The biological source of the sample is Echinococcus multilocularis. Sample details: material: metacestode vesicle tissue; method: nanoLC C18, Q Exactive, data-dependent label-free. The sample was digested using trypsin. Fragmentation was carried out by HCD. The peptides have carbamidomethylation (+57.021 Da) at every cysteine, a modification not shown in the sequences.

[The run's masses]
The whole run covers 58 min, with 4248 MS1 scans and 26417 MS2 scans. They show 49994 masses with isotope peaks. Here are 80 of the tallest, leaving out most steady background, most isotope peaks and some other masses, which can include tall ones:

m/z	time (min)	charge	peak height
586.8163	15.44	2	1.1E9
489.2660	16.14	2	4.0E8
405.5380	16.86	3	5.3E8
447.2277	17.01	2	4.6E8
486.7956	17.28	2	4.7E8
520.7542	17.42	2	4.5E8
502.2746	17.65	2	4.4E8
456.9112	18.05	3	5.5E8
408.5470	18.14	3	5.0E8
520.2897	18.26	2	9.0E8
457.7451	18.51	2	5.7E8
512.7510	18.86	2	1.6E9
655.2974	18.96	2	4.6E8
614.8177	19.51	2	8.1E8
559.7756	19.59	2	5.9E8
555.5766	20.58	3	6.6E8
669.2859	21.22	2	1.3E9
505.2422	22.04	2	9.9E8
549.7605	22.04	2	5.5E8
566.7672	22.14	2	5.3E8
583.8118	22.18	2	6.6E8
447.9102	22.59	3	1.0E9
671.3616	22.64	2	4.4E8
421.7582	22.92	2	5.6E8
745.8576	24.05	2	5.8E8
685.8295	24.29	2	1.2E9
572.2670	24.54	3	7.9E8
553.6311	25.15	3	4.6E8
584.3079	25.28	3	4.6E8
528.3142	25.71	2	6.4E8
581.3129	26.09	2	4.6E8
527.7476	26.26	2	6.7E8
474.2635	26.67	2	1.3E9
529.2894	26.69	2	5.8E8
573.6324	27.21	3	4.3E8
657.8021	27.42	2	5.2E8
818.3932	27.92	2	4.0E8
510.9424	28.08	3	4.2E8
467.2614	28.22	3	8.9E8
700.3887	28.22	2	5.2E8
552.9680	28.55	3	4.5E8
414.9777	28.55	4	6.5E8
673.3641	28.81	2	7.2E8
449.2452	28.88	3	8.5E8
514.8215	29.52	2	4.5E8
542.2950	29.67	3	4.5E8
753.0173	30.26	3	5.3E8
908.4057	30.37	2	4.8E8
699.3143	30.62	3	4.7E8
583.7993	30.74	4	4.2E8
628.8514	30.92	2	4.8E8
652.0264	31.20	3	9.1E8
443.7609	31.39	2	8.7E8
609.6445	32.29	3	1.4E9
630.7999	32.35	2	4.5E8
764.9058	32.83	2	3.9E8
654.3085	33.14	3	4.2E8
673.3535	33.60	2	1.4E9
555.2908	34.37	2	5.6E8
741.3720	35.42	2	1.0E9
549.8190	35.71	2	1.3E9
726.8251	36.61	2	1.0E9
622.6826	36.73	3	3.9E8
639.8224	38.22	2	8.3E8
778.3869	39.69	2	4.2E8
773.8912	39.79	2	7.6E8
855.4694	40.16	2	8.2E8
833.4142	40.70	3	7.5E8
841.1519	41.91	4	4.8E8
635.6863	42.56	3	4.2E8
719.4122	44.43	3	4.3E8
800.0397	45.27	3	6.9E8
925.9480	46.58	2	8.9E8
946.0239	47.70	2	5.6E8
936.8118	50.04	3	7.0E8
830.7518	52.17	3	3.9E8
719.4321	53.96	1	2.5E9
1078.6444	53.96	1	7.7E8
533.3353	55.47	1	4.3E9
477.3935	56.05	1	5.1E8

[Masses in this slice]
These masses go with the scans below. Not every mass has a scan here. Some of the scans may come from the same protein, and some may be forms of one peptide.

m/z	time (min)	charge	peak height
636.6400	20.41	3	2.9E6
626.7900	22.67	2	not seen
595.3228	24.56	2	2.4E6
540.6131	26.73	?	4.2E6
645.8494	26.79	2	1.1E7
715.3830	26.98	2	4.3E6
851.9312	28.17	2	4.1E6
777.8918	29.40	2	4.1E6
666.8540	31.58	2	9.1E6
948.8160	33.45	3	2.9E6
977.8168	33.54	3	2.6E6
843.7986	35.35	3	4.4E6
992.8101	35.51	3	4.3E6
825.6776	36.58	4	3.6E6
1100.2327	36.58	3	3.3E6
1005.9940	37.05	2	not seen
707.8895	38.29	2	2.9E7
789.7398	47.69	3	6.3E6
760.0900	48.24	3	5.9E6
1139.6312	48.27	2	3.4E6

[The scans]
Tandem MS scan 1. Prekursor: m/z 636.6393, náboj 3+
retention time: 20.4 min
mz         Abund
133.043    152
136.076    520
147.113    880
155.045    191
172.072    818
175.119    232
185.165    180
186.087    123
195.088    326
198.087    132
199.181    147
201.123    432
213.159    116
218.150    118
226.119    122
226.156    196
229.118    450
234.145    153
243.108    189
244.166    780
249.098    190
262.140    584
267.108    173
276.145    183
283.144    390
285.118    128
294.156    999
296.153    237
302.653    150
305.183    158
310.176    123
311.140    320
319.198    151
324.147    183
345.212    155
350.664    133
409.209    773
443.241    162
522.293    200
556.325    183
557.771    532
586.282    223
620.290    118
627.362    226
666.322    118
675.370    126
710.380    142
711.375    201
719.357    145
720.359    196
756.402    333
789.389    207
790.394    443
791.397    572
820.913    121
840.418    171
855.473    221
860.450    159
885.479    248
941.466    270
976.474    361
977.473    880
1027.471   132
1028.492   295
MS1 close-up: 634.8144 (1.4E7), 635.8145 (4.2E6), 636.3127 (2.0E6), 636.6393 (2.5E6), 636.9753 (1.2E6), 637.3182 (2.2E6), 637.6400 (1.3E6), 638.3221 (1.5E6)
Matches:
  ESAHGVHACVNAAEGIASK	90%
Peak assignments: 133.043 is imm(C(cam)) | 147.113 is y1 | 201.123 is y4-NH3++ | 234.145 is y2 | 294.156 is y6-NH3++ | 305.183 is y3 | 350.664 is b7-H2O++ | 675.370 is y7 | 860.450 is y9

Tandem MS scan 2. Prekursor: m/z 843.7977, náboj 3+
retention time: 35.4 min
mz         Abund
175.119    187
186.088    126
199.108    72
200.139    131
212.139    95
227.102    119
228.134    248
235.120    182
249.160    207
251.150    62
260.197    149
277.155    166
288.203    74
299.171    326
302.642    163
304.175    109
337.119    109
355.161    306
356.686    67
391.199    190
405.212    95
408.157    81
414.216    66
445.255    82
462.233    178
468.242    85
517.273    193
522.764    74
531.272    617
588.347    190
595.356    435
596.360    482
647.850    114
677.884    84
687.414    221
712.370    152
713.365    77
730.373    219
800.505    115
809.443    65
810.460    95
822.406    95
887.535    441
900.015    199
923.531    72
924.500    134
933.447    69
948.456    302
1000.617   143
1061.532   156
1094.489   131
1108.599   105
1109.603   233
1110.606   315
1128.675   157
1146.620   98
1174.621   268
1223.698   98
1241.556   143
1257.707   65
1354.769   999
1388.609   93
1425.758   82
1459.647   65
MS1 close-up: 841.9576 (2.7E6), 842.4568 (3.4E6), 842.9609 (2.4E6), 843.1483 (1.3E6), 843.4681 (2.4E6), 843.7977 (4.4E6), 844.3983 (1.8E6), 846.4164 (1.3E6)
Matches:
  KLESNASPPHIPEQISLVALQTR as its M+1 isotope	99%
Peak assignments: 175.119 is y1 | 186.088 is int(NA) | 199.108 is int(PE-CO) | 227.102 is int(PE) | 235.120 is int(PH) | 251.150 is int(HI) | 355.161 is int(PEQ) | 356.686 is b7-H2O++ | 405.212 is b8-H2O++ | 414.216 is b8++ | 445.255 is int(PPHI) | 468.242 is int(IPEQ) | 522.764 is b10-NH3++ | 531.272 is b10++ | 588.347 is y5 | 677.884 is y12++ | 687.414 is y6 | 712.370 is b7-H2O | 730.373 is b7 | 800.505 is y7 | 887.535 is y8 | 900.015 is y16++ | 1000.617 is y9 | 1061.532 is b10 | 1128.675 is y10 | 1146.620 is a11 | 1174.621 is b11 | 1257.707 is y11 | 1354.769 is y12

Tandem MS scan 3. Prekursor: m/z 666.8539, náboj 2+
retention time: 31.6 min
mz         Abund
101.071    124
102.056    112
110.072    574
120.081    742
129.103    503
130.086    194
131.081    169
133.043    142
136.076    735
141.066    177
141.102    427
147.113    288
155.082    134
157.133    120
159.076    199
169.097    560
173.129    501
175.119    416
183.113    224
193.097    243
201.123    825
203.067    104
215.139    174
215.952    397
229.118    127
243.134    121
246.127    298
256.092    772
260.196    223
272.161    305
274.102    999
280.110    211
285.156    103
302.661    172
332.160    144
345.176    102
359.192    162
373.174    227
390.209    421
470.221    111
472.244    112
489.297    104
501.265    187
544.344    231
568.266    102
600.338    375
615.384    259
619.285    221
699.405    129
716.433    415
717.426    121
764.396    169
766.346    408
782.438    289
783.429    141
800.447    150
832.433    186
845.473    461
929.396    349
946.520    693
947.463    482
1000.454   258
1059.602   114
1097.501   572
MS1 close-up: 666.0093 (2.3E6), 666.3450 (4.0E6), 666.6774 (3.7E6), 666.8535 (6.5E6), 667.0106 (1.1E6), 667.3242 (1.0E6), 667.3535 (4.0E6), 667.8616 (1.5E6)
Matches:
  ASDLTETAGNLLK	99%
Peak assignments: 102.056 is imm(E) | 129.103 is y1-H2O | 130.086 is y1-NH3 | 131.081 is a2 | 141.066 is b2-H2O | 147.113 is y1 | 159.076 is b2 | 256.092 is b3-H2O | 260.196 is y2 | 274.102 is b3 | 285.156 is int(GNL) | 470.221 is b5-H2O | 544.344 is y5 | 615.384 is y6 | 699.405 is y7-NH3 | 716.433 is y7 | 845.473 is y8 | 946.520 is y9 | 1059.602 is y10
Apparently also in the isolation window: KVSDAVVTVPAYFNDSQR (3+, m/z 666.01): 175.119 is y1 | 390.209 is y3 | 501.265 is b5 | 600.338 is b6 | 766.346 is y6 | 800.447 is b8 | 1000.454 is y8 | 1097.501 is y9

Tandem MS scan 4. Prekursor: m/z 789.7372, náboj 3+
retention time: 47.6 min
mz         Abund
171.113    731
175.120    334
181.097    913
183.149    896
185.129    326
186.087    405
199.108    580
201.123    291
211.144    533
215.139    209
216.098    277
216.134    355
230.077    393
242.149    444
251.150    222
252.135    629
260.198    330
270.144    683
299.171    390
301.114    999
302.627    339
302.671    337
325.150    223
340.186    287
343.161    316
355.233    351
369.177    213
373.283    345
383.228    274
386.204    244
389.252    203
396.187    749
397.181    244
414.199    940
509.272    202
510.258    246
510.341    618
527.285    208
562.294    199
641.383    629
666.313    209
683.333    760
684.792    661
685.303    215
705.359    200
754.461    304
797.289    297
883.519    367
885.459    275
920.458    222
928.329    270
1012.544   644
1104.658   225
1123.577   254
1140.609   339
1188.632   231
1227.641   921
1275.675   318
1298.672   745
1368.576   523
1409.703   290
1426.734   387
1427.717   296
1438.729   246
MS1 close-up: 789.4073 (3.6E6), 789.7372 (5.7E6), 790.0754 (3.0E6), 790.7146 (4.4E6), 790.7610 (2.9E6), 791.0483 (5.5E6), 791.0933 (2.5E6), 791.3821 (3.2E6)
Matches:
  GSPTAIANDIQASQEEIMHLLK as its M+1 isotope	95%
Peak assignments: 252.135 is int(PTA-H2O) | 260.198 is y2 | 270.144 is int(PTA) | 299.171 is int(IAN) | 301.114 is int(AND) | 325.150 is b4-H2O | 343.161 is b4 | 373.283 is y3 | 383.228 is int(PTAI) | 386.204 is a5 | 396.187 is b5-H2O | 414.199 is b5 | 509.272 is b6-H2O | 510.341 is y4 | 527.285 is b6 | 562.294 is y9-NH3++ | 641.383 is y5 | 705.359 is y12-NH3++ | 754.461 is y6 | 883.519 is y7 | 920.458 is y16++ | 1012.544 is y8 | 1123.577 is y9-NH3 | 1140.609 is y9 | 1227.641 is y10 | 1298.672 is y11 | 1409.703 is y12-NH3 | 1426.734 is y12

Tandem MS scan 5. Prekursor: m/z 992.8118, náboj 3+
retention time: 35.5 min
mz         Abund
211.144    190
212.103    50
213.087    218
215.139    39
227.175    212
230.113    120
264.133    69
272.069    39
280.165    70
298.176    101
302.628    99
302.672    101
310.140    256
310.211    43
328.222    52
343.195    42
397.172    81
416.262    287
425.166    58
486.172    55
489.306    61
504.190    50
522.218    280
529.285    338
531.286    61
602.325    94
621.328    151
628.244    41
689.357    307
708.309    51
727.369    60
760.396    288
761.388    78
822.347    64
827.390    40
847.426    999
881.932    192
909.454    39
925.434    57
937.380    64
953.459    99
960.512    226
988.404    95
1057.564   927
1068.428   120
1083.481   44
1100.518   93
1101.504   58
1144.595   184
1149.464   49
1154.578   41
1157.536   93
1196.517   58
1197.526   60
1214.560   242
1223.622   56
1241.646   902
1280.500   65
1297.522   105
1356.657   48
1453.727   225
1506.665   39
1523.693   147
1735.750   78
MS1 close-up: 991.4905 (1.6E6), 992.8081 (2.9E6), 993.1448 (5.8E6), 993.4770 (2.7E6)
Matches:
  LLTQMDNHFGGPPDPDPSPISASADQLR	99%
Peak assignments: 211.144 is int(PI) | 212.103 is int(GGP) | 213.087 is int(PD) | 215.139 is int(LT) | 227.175 is b2 | 230.113 is int(TQ) | 280.165 is int(SPI-H2O) | 298.176 is int(SPI) | 310.140 is int(PPD) | 310.211 is b3-H2O | 328.222 is b3 | 343.195 is int(LTQ) | 397.172 is int(PDPS) | 416.262 is y3 | 425.166 is int(PDPD) | 522.218 is int(PPDPD) | 529.285 is y10++ | 531.286 is y4 | 602.325 is y5 | 621.328 is y12++ | 689.357 is y6 | 727.369 is y14++ | 760.396 is y7 | 847.426 is y8 | 881.932 is y17++ | 953.459 is b8 | 960.512 is y9 | 1057.564 is y10 | 1100.518 is b9 | 1144.595 is y11 | 1157.536 is b10 | 1197.526 is b11-NH3 | 1214.560 is b11 | 1241.646 is y12 | 1453.727 is y14 | 1506.665 is b14-NH3 | 1523.693 is b14

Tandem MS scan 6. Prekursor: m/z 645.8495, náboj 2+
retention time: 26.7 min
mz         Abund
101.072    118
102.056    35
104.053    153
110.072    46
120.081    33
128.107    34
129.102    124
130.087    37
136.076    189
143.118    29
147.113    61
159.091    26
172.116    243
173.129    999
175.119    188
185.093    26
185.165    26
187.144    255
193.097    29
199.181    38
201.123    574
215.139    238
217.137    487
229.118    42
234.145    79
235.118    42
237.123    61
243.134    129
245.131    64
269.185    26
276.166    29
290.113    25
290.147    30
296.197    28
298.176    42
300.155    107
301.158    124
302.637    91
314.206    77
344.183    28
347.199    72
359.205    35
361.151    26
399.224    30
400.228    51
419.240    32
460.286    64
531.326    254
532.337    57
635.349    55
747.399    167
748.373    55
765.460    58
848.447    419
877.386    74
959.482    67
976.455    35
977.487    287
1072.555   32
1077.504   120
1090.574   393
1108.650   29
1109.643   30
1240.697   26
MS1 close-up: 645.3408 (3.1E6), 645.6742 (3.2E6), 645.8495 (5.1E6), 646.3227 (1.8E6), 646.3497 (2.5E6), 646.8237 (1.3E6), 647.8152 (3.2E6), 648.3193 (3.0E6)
Matches:
  TVLETTDALATR	99%
Peak assignments: 102.056 is imm(E) | 173.129 is a2 | 175.119 is y1 | 201.123 is b2 | 215.139 is int(LE-CO) | 243.134 is int(LE) | 276.166 is y2 | 296.197 is b3-H2O | 300.155 is int(DAL) | 314.206 is b3 | 344.183 is int(LET) | 347.199 is y3 | 460.286 is y4 | 531.326 is y5 | 747.399 is y7 | 848.447 is y8 | 959.482 is y9-H2O | 977.487 is y9 | 1072.555 is y10-H2O | 1090.574 is y10

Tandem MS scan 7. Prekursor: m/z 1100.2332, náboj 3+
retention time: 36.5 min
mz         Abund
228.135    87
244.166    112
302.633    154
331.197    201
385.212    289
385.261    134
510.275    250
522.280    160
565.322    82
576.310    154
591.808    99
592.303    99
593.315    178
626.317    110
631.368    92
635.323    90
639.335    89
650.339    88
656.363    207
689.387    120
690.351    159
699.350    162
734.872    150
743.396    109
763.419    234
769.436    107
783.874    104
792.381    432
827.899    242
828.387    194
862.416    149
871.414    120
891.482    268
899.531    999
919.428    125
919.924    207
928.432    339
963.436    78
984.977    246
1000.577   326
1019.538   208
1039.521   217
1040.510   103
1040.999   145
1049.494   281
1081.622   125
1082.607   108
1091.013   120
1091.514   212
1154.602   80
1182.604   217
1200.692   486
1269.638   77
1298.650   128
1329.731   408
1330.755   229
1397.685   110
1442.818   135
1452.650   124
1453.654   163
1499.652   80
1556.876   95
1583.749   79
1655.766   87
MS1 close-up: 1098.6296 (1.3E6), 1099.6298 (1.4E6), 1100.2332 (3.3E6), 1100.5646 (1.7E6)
Matches:
  RLDHAGLQQYSQADASNLEVTTPLLNSSLR as its M+1 isotope	99%
Peak assignments: 228.135 is int(NL) | 510.275 is b9++ | 522.280 is b4 | 565.322 is a5 | 576.310 is y5 | 591.808 is b10++ | 593.315 is b5 | 626.317 is b11-H2O++ | 635.323 is b11++ | 650.339 is b6 | 656.363 is y12-H2O++ | 689.387 is y6 | 690.351 is b12-H2O++ | 699.350 is b12++ | 734.872 is b13++ | 763.419 is b7 | 783.874 is b14-NH3++ | 792.381 is b14++ | 827.899 is b15++ | 862.416 is b16-H2O++ | 871.414 is b16++ | 891.482 is b8 | 899.531 is y8 | 919.428 is b17-H2O++ | 919.924 is b17-NH3++ | 928.432 is b17++ | 984.977 is b18++ | 1000.577 is y9 | 1019.538 is b9 | 1040.510 is b19-H2O++ | 1040.999 is b19-NH3++ | 1049.494 is b19++ | 1154.602 is a10 | 1182.604 is b10 | 1200.692 is y11 | 1269.638 is b11 | 1329.731 is y12 | 1397.685 is b12 | 1442.818 is y13 | 1556.876 is y14 | 1583.749 is b14

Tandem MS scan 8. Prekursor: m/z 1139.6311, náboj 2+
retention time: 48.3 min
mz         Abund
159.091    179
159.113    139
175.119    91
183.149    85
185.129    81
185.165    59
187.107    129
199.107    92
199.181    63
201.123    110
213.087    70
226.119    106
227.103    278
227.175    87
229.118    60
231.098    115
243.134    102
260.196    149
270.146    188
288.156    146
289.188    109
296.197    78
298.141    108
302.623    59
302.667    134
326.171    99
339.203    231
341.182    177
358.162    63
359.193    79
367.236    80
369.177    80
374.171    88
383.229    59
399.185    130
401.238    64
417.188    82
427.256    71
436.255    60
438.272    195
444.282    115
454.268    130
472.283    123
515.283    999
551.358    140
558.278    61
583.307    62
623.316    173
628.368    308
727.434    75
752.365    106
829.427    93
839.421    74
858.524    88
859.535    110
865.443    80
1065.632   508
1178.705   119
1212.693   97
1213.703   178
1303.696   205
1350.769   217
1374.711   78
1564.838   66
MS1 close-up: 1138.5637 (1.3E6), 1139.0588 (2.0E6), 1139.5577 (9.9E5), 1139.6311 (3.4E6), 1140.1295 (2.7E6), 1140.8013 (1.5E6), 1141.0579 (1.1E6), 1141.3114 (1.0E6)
Matches:
  LASSLLEDVGDIPIQVLPEAAK	99%
Peak assignments: 185.129 is b2 | 201.123 is y2-NH3 | 270.146 is int(SSL-H2O) | 288.156 is int(SSL) | 289.188 is y3 | 298.141 is int(PEA) | 326.171 is int(DIP) | 339.203 is int(PIQ) | 341.182 is b4-H2O | 358.162 is int(LED) | 359.193 is b4 | 369.177 is int(PEAA) | 401.238 is int(SSLL) | 438.272 is int(PIQV) | 444.282 is a5 | 454.268 is b5-H2O | 472.283 is b5 | 515.283 is y5 | 551.358 is int(PIQVL) | 628.368 is y6 | 727.434 is y7 | 829.427 is b8 | 1065.632 is y10 | 1178.705 is y11 | 1350.769 is y13

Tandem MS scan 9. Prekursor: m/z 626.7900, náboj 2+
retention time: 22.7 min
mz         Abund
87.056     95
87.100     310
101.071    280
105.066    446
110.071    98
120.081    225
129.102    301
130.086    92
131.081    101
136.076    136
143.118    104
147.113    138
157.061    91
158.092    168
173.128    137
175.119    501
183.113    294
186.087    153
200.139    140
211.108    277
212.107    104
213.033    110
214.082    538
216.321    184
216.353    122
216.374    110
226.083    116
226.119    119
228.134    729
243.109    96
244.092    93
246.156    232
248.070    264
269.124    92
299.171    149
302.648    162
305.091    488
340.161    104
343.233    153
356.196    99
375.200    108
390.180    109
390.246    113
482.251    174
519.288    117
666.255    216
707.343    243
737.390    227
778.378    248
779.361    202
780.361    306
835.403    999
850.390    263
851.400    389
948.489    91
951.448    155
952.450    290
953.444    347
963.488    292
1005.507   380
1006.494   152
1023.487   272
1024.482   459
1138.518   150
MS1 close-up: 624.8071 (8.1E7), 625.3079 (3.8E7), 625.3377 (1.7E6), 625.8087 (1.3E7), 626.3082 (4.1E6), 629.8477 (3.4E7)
Matches:
  SCGIGAGQFAER	99%
Peak assignments: 101.071 is imm(Q) | 120.081 is imm(F) | 158.092 is y1-NH3 | 175.119 is y1 | 186.087 is int(GAG) | 228.134 is int(GIG) | 248.070 is b2 | 299.171 is int(GIGA) | 305.091 is b3 | 375.200 is y3 | 707.343 is y6 | 778.378 is y7 | 835.403 is y8 | 948.489 is y9 | 1005.507 is y10

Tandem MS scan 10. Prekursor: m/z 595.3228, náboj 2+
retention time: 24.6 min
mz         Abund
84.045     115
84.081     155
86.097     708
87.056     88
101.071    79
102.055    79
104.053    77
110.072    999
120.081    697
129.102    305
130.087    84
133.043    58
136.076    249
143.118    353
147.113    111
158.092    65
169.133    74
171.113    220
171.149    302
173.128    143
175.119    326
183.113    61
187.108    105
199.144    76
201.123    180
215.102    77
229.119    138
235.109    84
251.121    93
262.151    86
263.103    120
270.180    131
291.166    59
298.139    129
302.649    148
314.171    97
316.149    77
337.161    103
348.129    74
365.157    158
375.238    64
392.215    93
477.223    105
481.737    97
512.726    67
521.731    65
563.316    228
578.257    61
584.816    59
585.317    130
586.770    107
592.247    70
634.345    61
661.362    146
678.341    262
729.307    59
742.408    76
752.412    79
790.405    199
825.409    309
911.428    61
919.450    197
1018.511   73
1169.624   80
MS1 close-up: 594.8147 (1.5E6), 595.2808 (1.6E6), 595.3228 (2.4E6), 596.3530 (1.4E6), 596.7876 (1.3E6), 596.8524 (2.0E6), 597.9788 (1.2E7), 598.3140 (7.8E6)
Matches:
  GIVEETNALSR as its M+1 isotope	90%
Peak assignments: 84.045 is imm(E-H2O) | 86.097 is imm(L/I) | 87.056 is imm(N) | 102.055 is imm(E) | 143.118 is a2 | 158.092 is y1-NH3 | 171.113 is b2 | 175.119 is y1 | 262.151 is y2 | 270.180 is b3 | 375.238 is y3 | 661.362 is y6 | 790.405 is y7 | 919.450 is y8 | 1018.511 is y9

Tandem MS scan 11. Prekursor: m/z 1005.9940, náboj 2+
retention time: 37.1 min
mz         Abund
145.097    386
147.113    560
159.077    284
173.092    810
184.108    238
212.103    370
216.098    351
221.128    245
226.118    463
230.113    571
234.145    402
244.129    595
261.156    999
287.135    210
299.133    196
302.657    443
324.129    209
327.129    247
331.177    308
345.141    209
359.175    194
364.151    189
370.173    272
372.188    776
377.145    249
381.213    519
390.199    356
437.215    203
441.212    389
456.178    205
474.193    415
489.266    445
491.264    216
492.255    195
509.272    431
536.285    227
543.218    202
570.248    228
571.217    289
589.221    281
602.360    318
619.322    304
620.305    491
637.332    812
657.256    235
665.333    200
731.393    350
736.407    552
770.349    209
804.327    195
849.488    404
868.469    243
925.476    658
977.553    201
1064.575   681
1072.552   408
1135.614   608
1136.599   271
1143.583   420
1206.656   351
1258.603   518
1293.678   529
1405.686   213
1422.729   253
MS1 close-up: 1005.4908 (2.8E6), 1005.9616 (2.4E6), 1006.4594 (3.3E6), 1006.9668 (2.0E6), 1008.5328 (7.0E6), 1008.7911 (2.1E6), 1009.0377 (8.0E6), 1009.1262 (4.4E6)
Matches:
  TAASGAEESAASQLVQQFSK as its M+1 isotope	99%
Peak assignments: 145.097 is a2 | 147.113 is y1 | 159.077 is int(AS) | 173.092 is b2 | 212.103 is int(AAS-H2O) | 216.098 is int(SQ) | 226.118 is b3-H2O | 230.113 is int(AAS) | 234.145 is y2 | 244.129 is b3 | 287.135 is int(ASQ) | 345.141 is int(SGAE) | 370.173 is b5-H2O | 381.213 is y3 | 441.212 is b6-H2O | 491.264 is y4-H2O | 509.272 is y4 | 570.248 is b7-H2O | 619.322 is y5-H2O | 620.305 is y5-NH3 | 637.332 is y5 | 736.407 is y6 | 804.327 is b9 | 849.488 is y7 | 977.553 is y8 | 1064.575 is y9 | 1135.614 is y10 | 1206.656 is y11 | 1293.678 is y12 | 1405.686 is y13-NH3 | 1422.729 is y13

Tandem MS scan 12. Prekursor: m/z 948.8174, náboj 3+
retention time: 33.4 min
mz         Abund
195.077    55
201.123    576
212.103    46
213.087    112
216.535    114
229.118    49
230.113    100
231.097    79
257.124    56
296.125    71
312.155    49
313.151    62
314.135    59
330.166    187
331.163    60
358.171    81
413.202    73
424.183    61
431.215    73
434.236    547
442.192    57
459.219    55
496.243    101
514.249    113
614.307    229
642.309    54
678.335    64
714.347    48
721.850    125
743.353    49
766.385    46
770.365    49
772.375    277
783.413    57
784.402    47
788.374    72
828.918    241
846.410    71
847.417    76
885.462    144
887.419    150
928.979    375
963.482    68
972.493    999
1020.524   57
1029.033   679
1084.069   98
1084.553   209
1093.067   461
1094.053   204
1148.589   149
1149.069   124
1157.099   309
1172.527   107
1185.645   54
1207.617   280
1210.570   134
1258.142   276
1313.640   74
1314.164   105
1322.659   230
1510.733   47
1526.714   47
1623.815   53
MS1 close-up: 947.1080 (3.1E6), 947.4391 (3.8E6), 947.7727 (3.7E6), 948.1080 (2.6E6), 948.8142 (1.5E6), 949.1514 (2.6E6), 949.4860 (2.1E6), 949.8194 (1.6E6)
Matches:
  TVETTQQLSSLLTSQPSRPGSPDATSR	99%
Peak assignments: 201.123 is b2 | 212.103 is int(TQ-H2O) | 213.087 is int(PD) | 229.118 is int(VE) | 230.113 is int(TQ) | 231.097 is int(ET) | 257.124 is int(QQ) | 312.155 is b3-H2O | 313.151 is int(SQP) | 330.166 is b3 | 331.163 is int(TTQ) | 358.171 is y7-H2O++ | 413.202 is b4-H2O | 431.215 is b4 | 434.236 is y4 | 459.219 is int(TTQQ) | 514.249 is b5-H2O | 614.307 is y12++ | 642.309 is b6-H2O | 678.335 is y13++ | 721.850 is y14++ | 770.365 is b7-H2O | 772.375 is y15++ | 788.374 is b7 | 828.918 is y16++ | 885.462 is y17++ | 887.419 is y9 | 928.979 is y18++ | 963.482 is y19-H2O++ | 972.493 is y19++ | 1020.524 is y20-NH3++ | 1029.033 is y20++ | 1084.069 is y21-H2O++ | 1084.553 is y21-NH3++ | 1093.067 is y21++ | 1148.589 is b22++ | 1157.099 is y22++ | 1207.617 is y23++ | 1210.570 is y12-NH3 | 1258.142 is y24++ | 1314.164 is y25-NH3++ | 1322.659 is y25++ | 1526.714 is y15-NH3

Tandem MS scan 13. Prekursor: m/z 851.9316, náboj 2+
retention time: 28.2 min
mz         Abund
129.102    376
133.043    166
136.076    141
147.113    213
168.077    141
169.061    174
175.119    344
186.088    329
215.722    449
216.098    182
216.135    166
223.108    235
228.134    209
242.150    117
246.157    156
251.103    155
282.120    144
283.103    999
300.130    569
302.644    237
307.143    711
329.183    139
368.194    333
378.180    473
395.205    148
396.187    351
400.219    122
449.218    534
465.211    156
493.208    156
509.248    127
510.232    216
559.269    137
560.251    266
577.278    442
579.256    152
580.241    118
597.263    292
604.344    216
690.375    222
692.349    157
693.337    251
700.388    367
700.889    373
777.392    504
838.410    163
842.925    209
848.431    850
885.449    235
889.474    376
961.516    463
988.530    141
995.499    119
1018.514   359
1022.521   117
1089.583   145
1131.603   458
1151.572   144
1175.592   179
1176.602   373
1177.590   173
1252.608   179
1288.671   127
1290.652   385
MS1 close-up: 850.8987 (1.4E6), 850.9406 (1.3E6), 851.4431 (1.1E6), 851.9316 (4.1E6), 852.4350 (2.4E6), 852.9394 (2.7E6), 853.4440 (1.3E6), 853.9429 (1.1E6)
Matches:
  QGNLNSQIASIQAACK	99%
Peak assignments: 129.102 is y1-H2O | 133.043 is imm(C(cam)) | 147.113 is y1 | 168.077 is b2-H2O | 169.061 is b2-NH3 | 186.088 is b2 | 216.098 is int(SQ) | 228.134 is int(NL) | 242.150 is int(QI) | 282.120 is b3-H2O | 283.103 is b3-NH3 | 300.130 is b3 | 307.143 is y2 | 329.183 is int(SQI) | 378.180 is y3 | 395.205 is b4-H2O | 396.187 is b4-NH3 | 400.219 is int(SQIA) | 449.218 is y4 | 509.248 is b5-H2O | 510.232 is b5-NH3 | 560.251 is y5-NH3 | 577.278 is y5 | 597.263 is b6-NH3 | 777.392 is y7 | 838.410 is b8-NH3 | 842.925 is prec-H2O++ | 848.431 is y8 | 961.516 is y9 | 995.499 is b10-H2O | 1089.583 is y10 | 1176.602 is y11 | 1290.652 is y12

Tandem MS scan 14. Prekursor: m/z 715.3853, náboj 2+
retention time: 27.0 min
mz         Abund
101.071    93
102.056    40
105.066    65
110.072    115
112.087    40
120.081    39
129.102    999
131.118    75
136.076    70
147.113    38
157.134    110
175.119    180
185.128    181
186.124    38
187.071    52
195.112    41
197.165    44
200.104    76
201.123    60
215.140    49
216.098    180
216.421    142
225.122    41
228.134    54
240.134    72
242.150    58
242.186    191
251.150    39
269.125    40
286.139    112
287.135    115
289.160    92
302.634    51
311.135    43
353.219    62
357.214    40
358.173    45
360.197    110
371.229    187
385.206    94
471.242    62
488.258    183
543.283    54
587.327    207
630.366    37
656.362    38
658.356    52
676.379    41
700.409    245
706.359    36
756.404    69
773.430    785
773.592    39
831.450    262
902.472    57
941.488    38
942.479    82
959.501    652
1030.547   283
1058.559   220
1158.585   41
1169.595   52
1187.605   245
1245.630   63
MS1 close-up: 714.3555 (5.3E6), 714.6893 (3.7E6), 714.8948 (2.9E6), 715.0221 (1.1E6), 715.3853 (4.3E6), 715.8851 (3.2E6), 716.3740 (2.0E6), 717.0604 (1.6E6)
Matches:
  LASQAQMLVQAGGR	99%
Peak assignments: 101.071 is imm(Q) | 112.087 is imm(R-NH3) | 157.134 is a2 | 175.119 is y1 | 185.128 is b2 | 269.125 is int(ASQ-H2O) | 287.135 is int(ASQ) | 289.160 is y3 | 358.173 is int(ASQA) | 360.197 is y4 | 488.258 is y5 | 587.327 is y6 | 700.409 is y7 | 831.450 is y8 | 942.479 is y9-NH3 | 959.501 is y9 | 1030.547 is y10 | 1245.630 is y12

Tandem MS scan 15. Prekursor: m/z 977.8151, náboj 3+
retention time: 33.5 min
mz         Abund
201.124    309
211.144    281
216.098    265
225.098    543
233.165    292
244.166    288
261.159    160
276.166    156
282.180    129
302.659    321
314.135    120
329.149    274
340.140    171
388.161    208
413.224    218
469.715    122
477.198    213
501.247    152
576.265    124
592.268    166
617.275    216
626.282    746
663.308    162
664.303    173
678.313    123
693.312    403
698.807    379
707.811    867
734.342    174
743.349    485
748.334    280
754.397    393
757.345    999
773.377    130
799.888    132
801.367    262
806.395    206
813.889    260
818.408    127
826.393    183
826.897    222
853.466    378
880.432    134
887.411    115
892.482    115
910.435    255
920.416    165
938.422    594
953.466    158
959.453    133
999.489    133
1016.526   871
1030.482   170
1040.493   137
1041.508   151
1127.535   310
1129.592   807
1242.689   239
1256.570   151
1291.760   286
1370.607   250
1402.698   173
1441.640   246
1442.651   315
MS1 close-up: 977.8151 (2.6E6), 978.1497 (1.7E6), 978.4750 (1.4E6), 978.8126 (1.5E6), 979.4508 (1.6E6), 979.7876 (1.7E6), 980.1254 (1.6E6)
Matches:
  NTSGDQDKLAVSAQNCLLYVNNLHTR	90%
Peak assignments: 216.098 is b2 | 276.166 is y2 | 413.224 is y3 | 501.247 is int(NCLL) | 754.397 is y6 | 853.466 is y7 | 959.453 is b9 | 999.489 is y8-NH3 | 1016.526 is y8 | 1030.482 is b10 | 1242.689 is y10

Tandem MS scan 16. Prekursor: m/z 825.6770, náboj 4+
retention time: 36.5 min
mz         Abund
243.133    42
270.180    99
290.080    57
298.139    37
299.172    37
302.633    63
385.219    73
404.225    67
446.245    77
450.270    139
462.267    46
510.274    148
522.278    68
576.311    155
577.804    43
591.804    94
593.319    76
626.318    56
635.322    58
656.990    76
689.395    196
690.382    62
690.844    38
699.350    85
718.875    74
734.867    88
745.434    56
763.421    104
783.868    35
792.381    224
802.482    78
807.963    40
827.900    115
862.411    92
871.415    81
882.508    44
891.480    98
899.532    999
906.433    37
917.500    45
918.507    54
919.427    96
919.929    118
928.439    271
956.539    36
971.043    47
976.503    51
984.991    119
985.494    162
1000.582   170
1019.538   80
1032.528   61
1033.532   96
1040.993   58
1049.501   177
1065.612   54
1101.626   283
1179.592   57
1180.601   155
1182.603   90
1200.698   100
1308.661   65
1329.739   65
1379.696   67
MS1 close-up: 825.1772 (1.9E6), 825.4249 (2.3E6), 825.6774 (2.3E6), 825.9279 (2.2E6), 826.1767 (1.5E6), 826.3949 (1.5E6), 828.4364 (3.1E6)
Matches:
  RLDHAGLQQYSQADASNLEVTTPLLNSSLR as its M+2 isotope	99%
Peak assignments: 243.133 is int(LE) | 299.172 is int(GLQ) | 385.219 is b3 | 446.245 is b8++ | 450.270 is y8++ | 462.267 is y4 | 510.274 is b9++ | 522.278 is b4 | 576.311 is y5 | 591.804 is b10++ | 593.319 is b5 | 626.318 is b11-H2O++ | 635.322 is b11++ | 656.990 is b18+++ | 689.395 is y6 | 690.844 is b12-NH3++ | 699.350 is b12++ | 734.867 is b13++ | 763.421 is b7 | 783.868 is b14-NH3++ | 792.381 is b14++ | 802.482 is y7 | 827.900 is b15++ | 862.411 is b16-H2O++ | 871.415 is b16++ | 882.508 is y8-NH3 | 891.480 is b8 | 899.532 is y8 | 919.427 is b17-H2O++ | 919.929 is b17-NH3++ | 928.439 is b17++ | 1000.582 is y9 | 1019.538 is b9 | 1040.993 is b19-NH3++ | 1049.501 is b19++ | 1101.626 is y10 | 1182.603 is b10 | 1200.698 is y11 | 1329.739 is y12

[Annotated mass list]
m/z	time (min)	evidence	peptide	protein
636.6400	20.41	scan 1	ESAHGVHACVNAAEGIASK	Talin 2 (A0A068XTY4)
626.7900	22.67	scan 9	SCGIGAGQFAER	Talin 2 (A0A068XTY4)
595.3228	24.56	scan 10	GIVEETNALSR as its M+1 isotope	Talin 2 (A0A068XTY4)
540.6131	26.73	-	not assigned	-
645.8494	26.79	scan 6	TVLETTDALATR	Talin 2 (A0A068XTY4)
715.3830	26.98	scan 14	LASQAQMLVQAGGR	Talin 2 (A0A068XTY4)
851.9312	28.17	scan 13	QGNLNSQIASIQAACK	Talin 2 (A0A068XTY4)
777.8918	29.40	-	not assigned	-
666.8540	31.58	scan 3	ASDLTETAGNLLK	Talin 2 (A0A068XTY4)
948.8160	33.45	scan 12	TVETTQQLSSLLTSQPSRPGSPDATSR	Talin 2 (A0A068XTY4)
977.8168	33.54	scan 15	NTSGDQDKLAVSAQNCLLYVNNLHTR	Talin 2 (A0A068XTY4)
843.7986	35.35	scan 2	KLESNASPPHIPEQISLVALQTR as its M+1 isotope	Talin 2 (A0A068XTY4)
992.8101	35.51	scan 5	LLTQMDNHFGGPPDPDPSPISASADQLR	Talin 2 (A0A068XTY4)
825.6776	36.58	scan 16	RLDHAGLQQYSQADASNLEVTTPLLNSSLR as its M+2 isotope	Talin 2 (A0A068XTY4)
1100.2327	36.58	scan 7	RLDHAGLQQYSQADASNLEVTTPLLNSSLR as its M+1 isotope	Talin 2 (A0A068XTY4)
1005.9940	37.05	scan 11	TAASGAEESAASQLVQQFSK as its M+1 isotope	Talin 2 (A0A068XTY4)
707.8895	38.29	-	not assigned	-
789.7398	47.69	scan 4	GSPTAIANDIQASQEEIMHLLK as its M+1 isotope	Talin 2 (A0A068XTY4)
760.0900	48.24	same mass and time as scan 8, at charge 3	LASSLLEDVGDIPIQVLPEAAK	Talin 2 (A0A068XTY4)
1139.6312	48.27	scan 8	LASSLLEDVGDIPIQVLPEAAK	Talin 2 (A0A068XTY4)

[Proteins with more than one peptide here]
- Scans 1, 2, 3, 4, 5, 6, 7, 8, 9, 10, 11, 12, 13, 14, 15 and 16: 15 peptides of Talin 2 (EmuJ_001166200, A0A068XTY4). These scans cover residues 1826-1847, 1863-1875, 1924-1953, 2014-2053, 2070-2122, 2129-2175, 2220-2238 and 2258-2328 of its 3006 residues.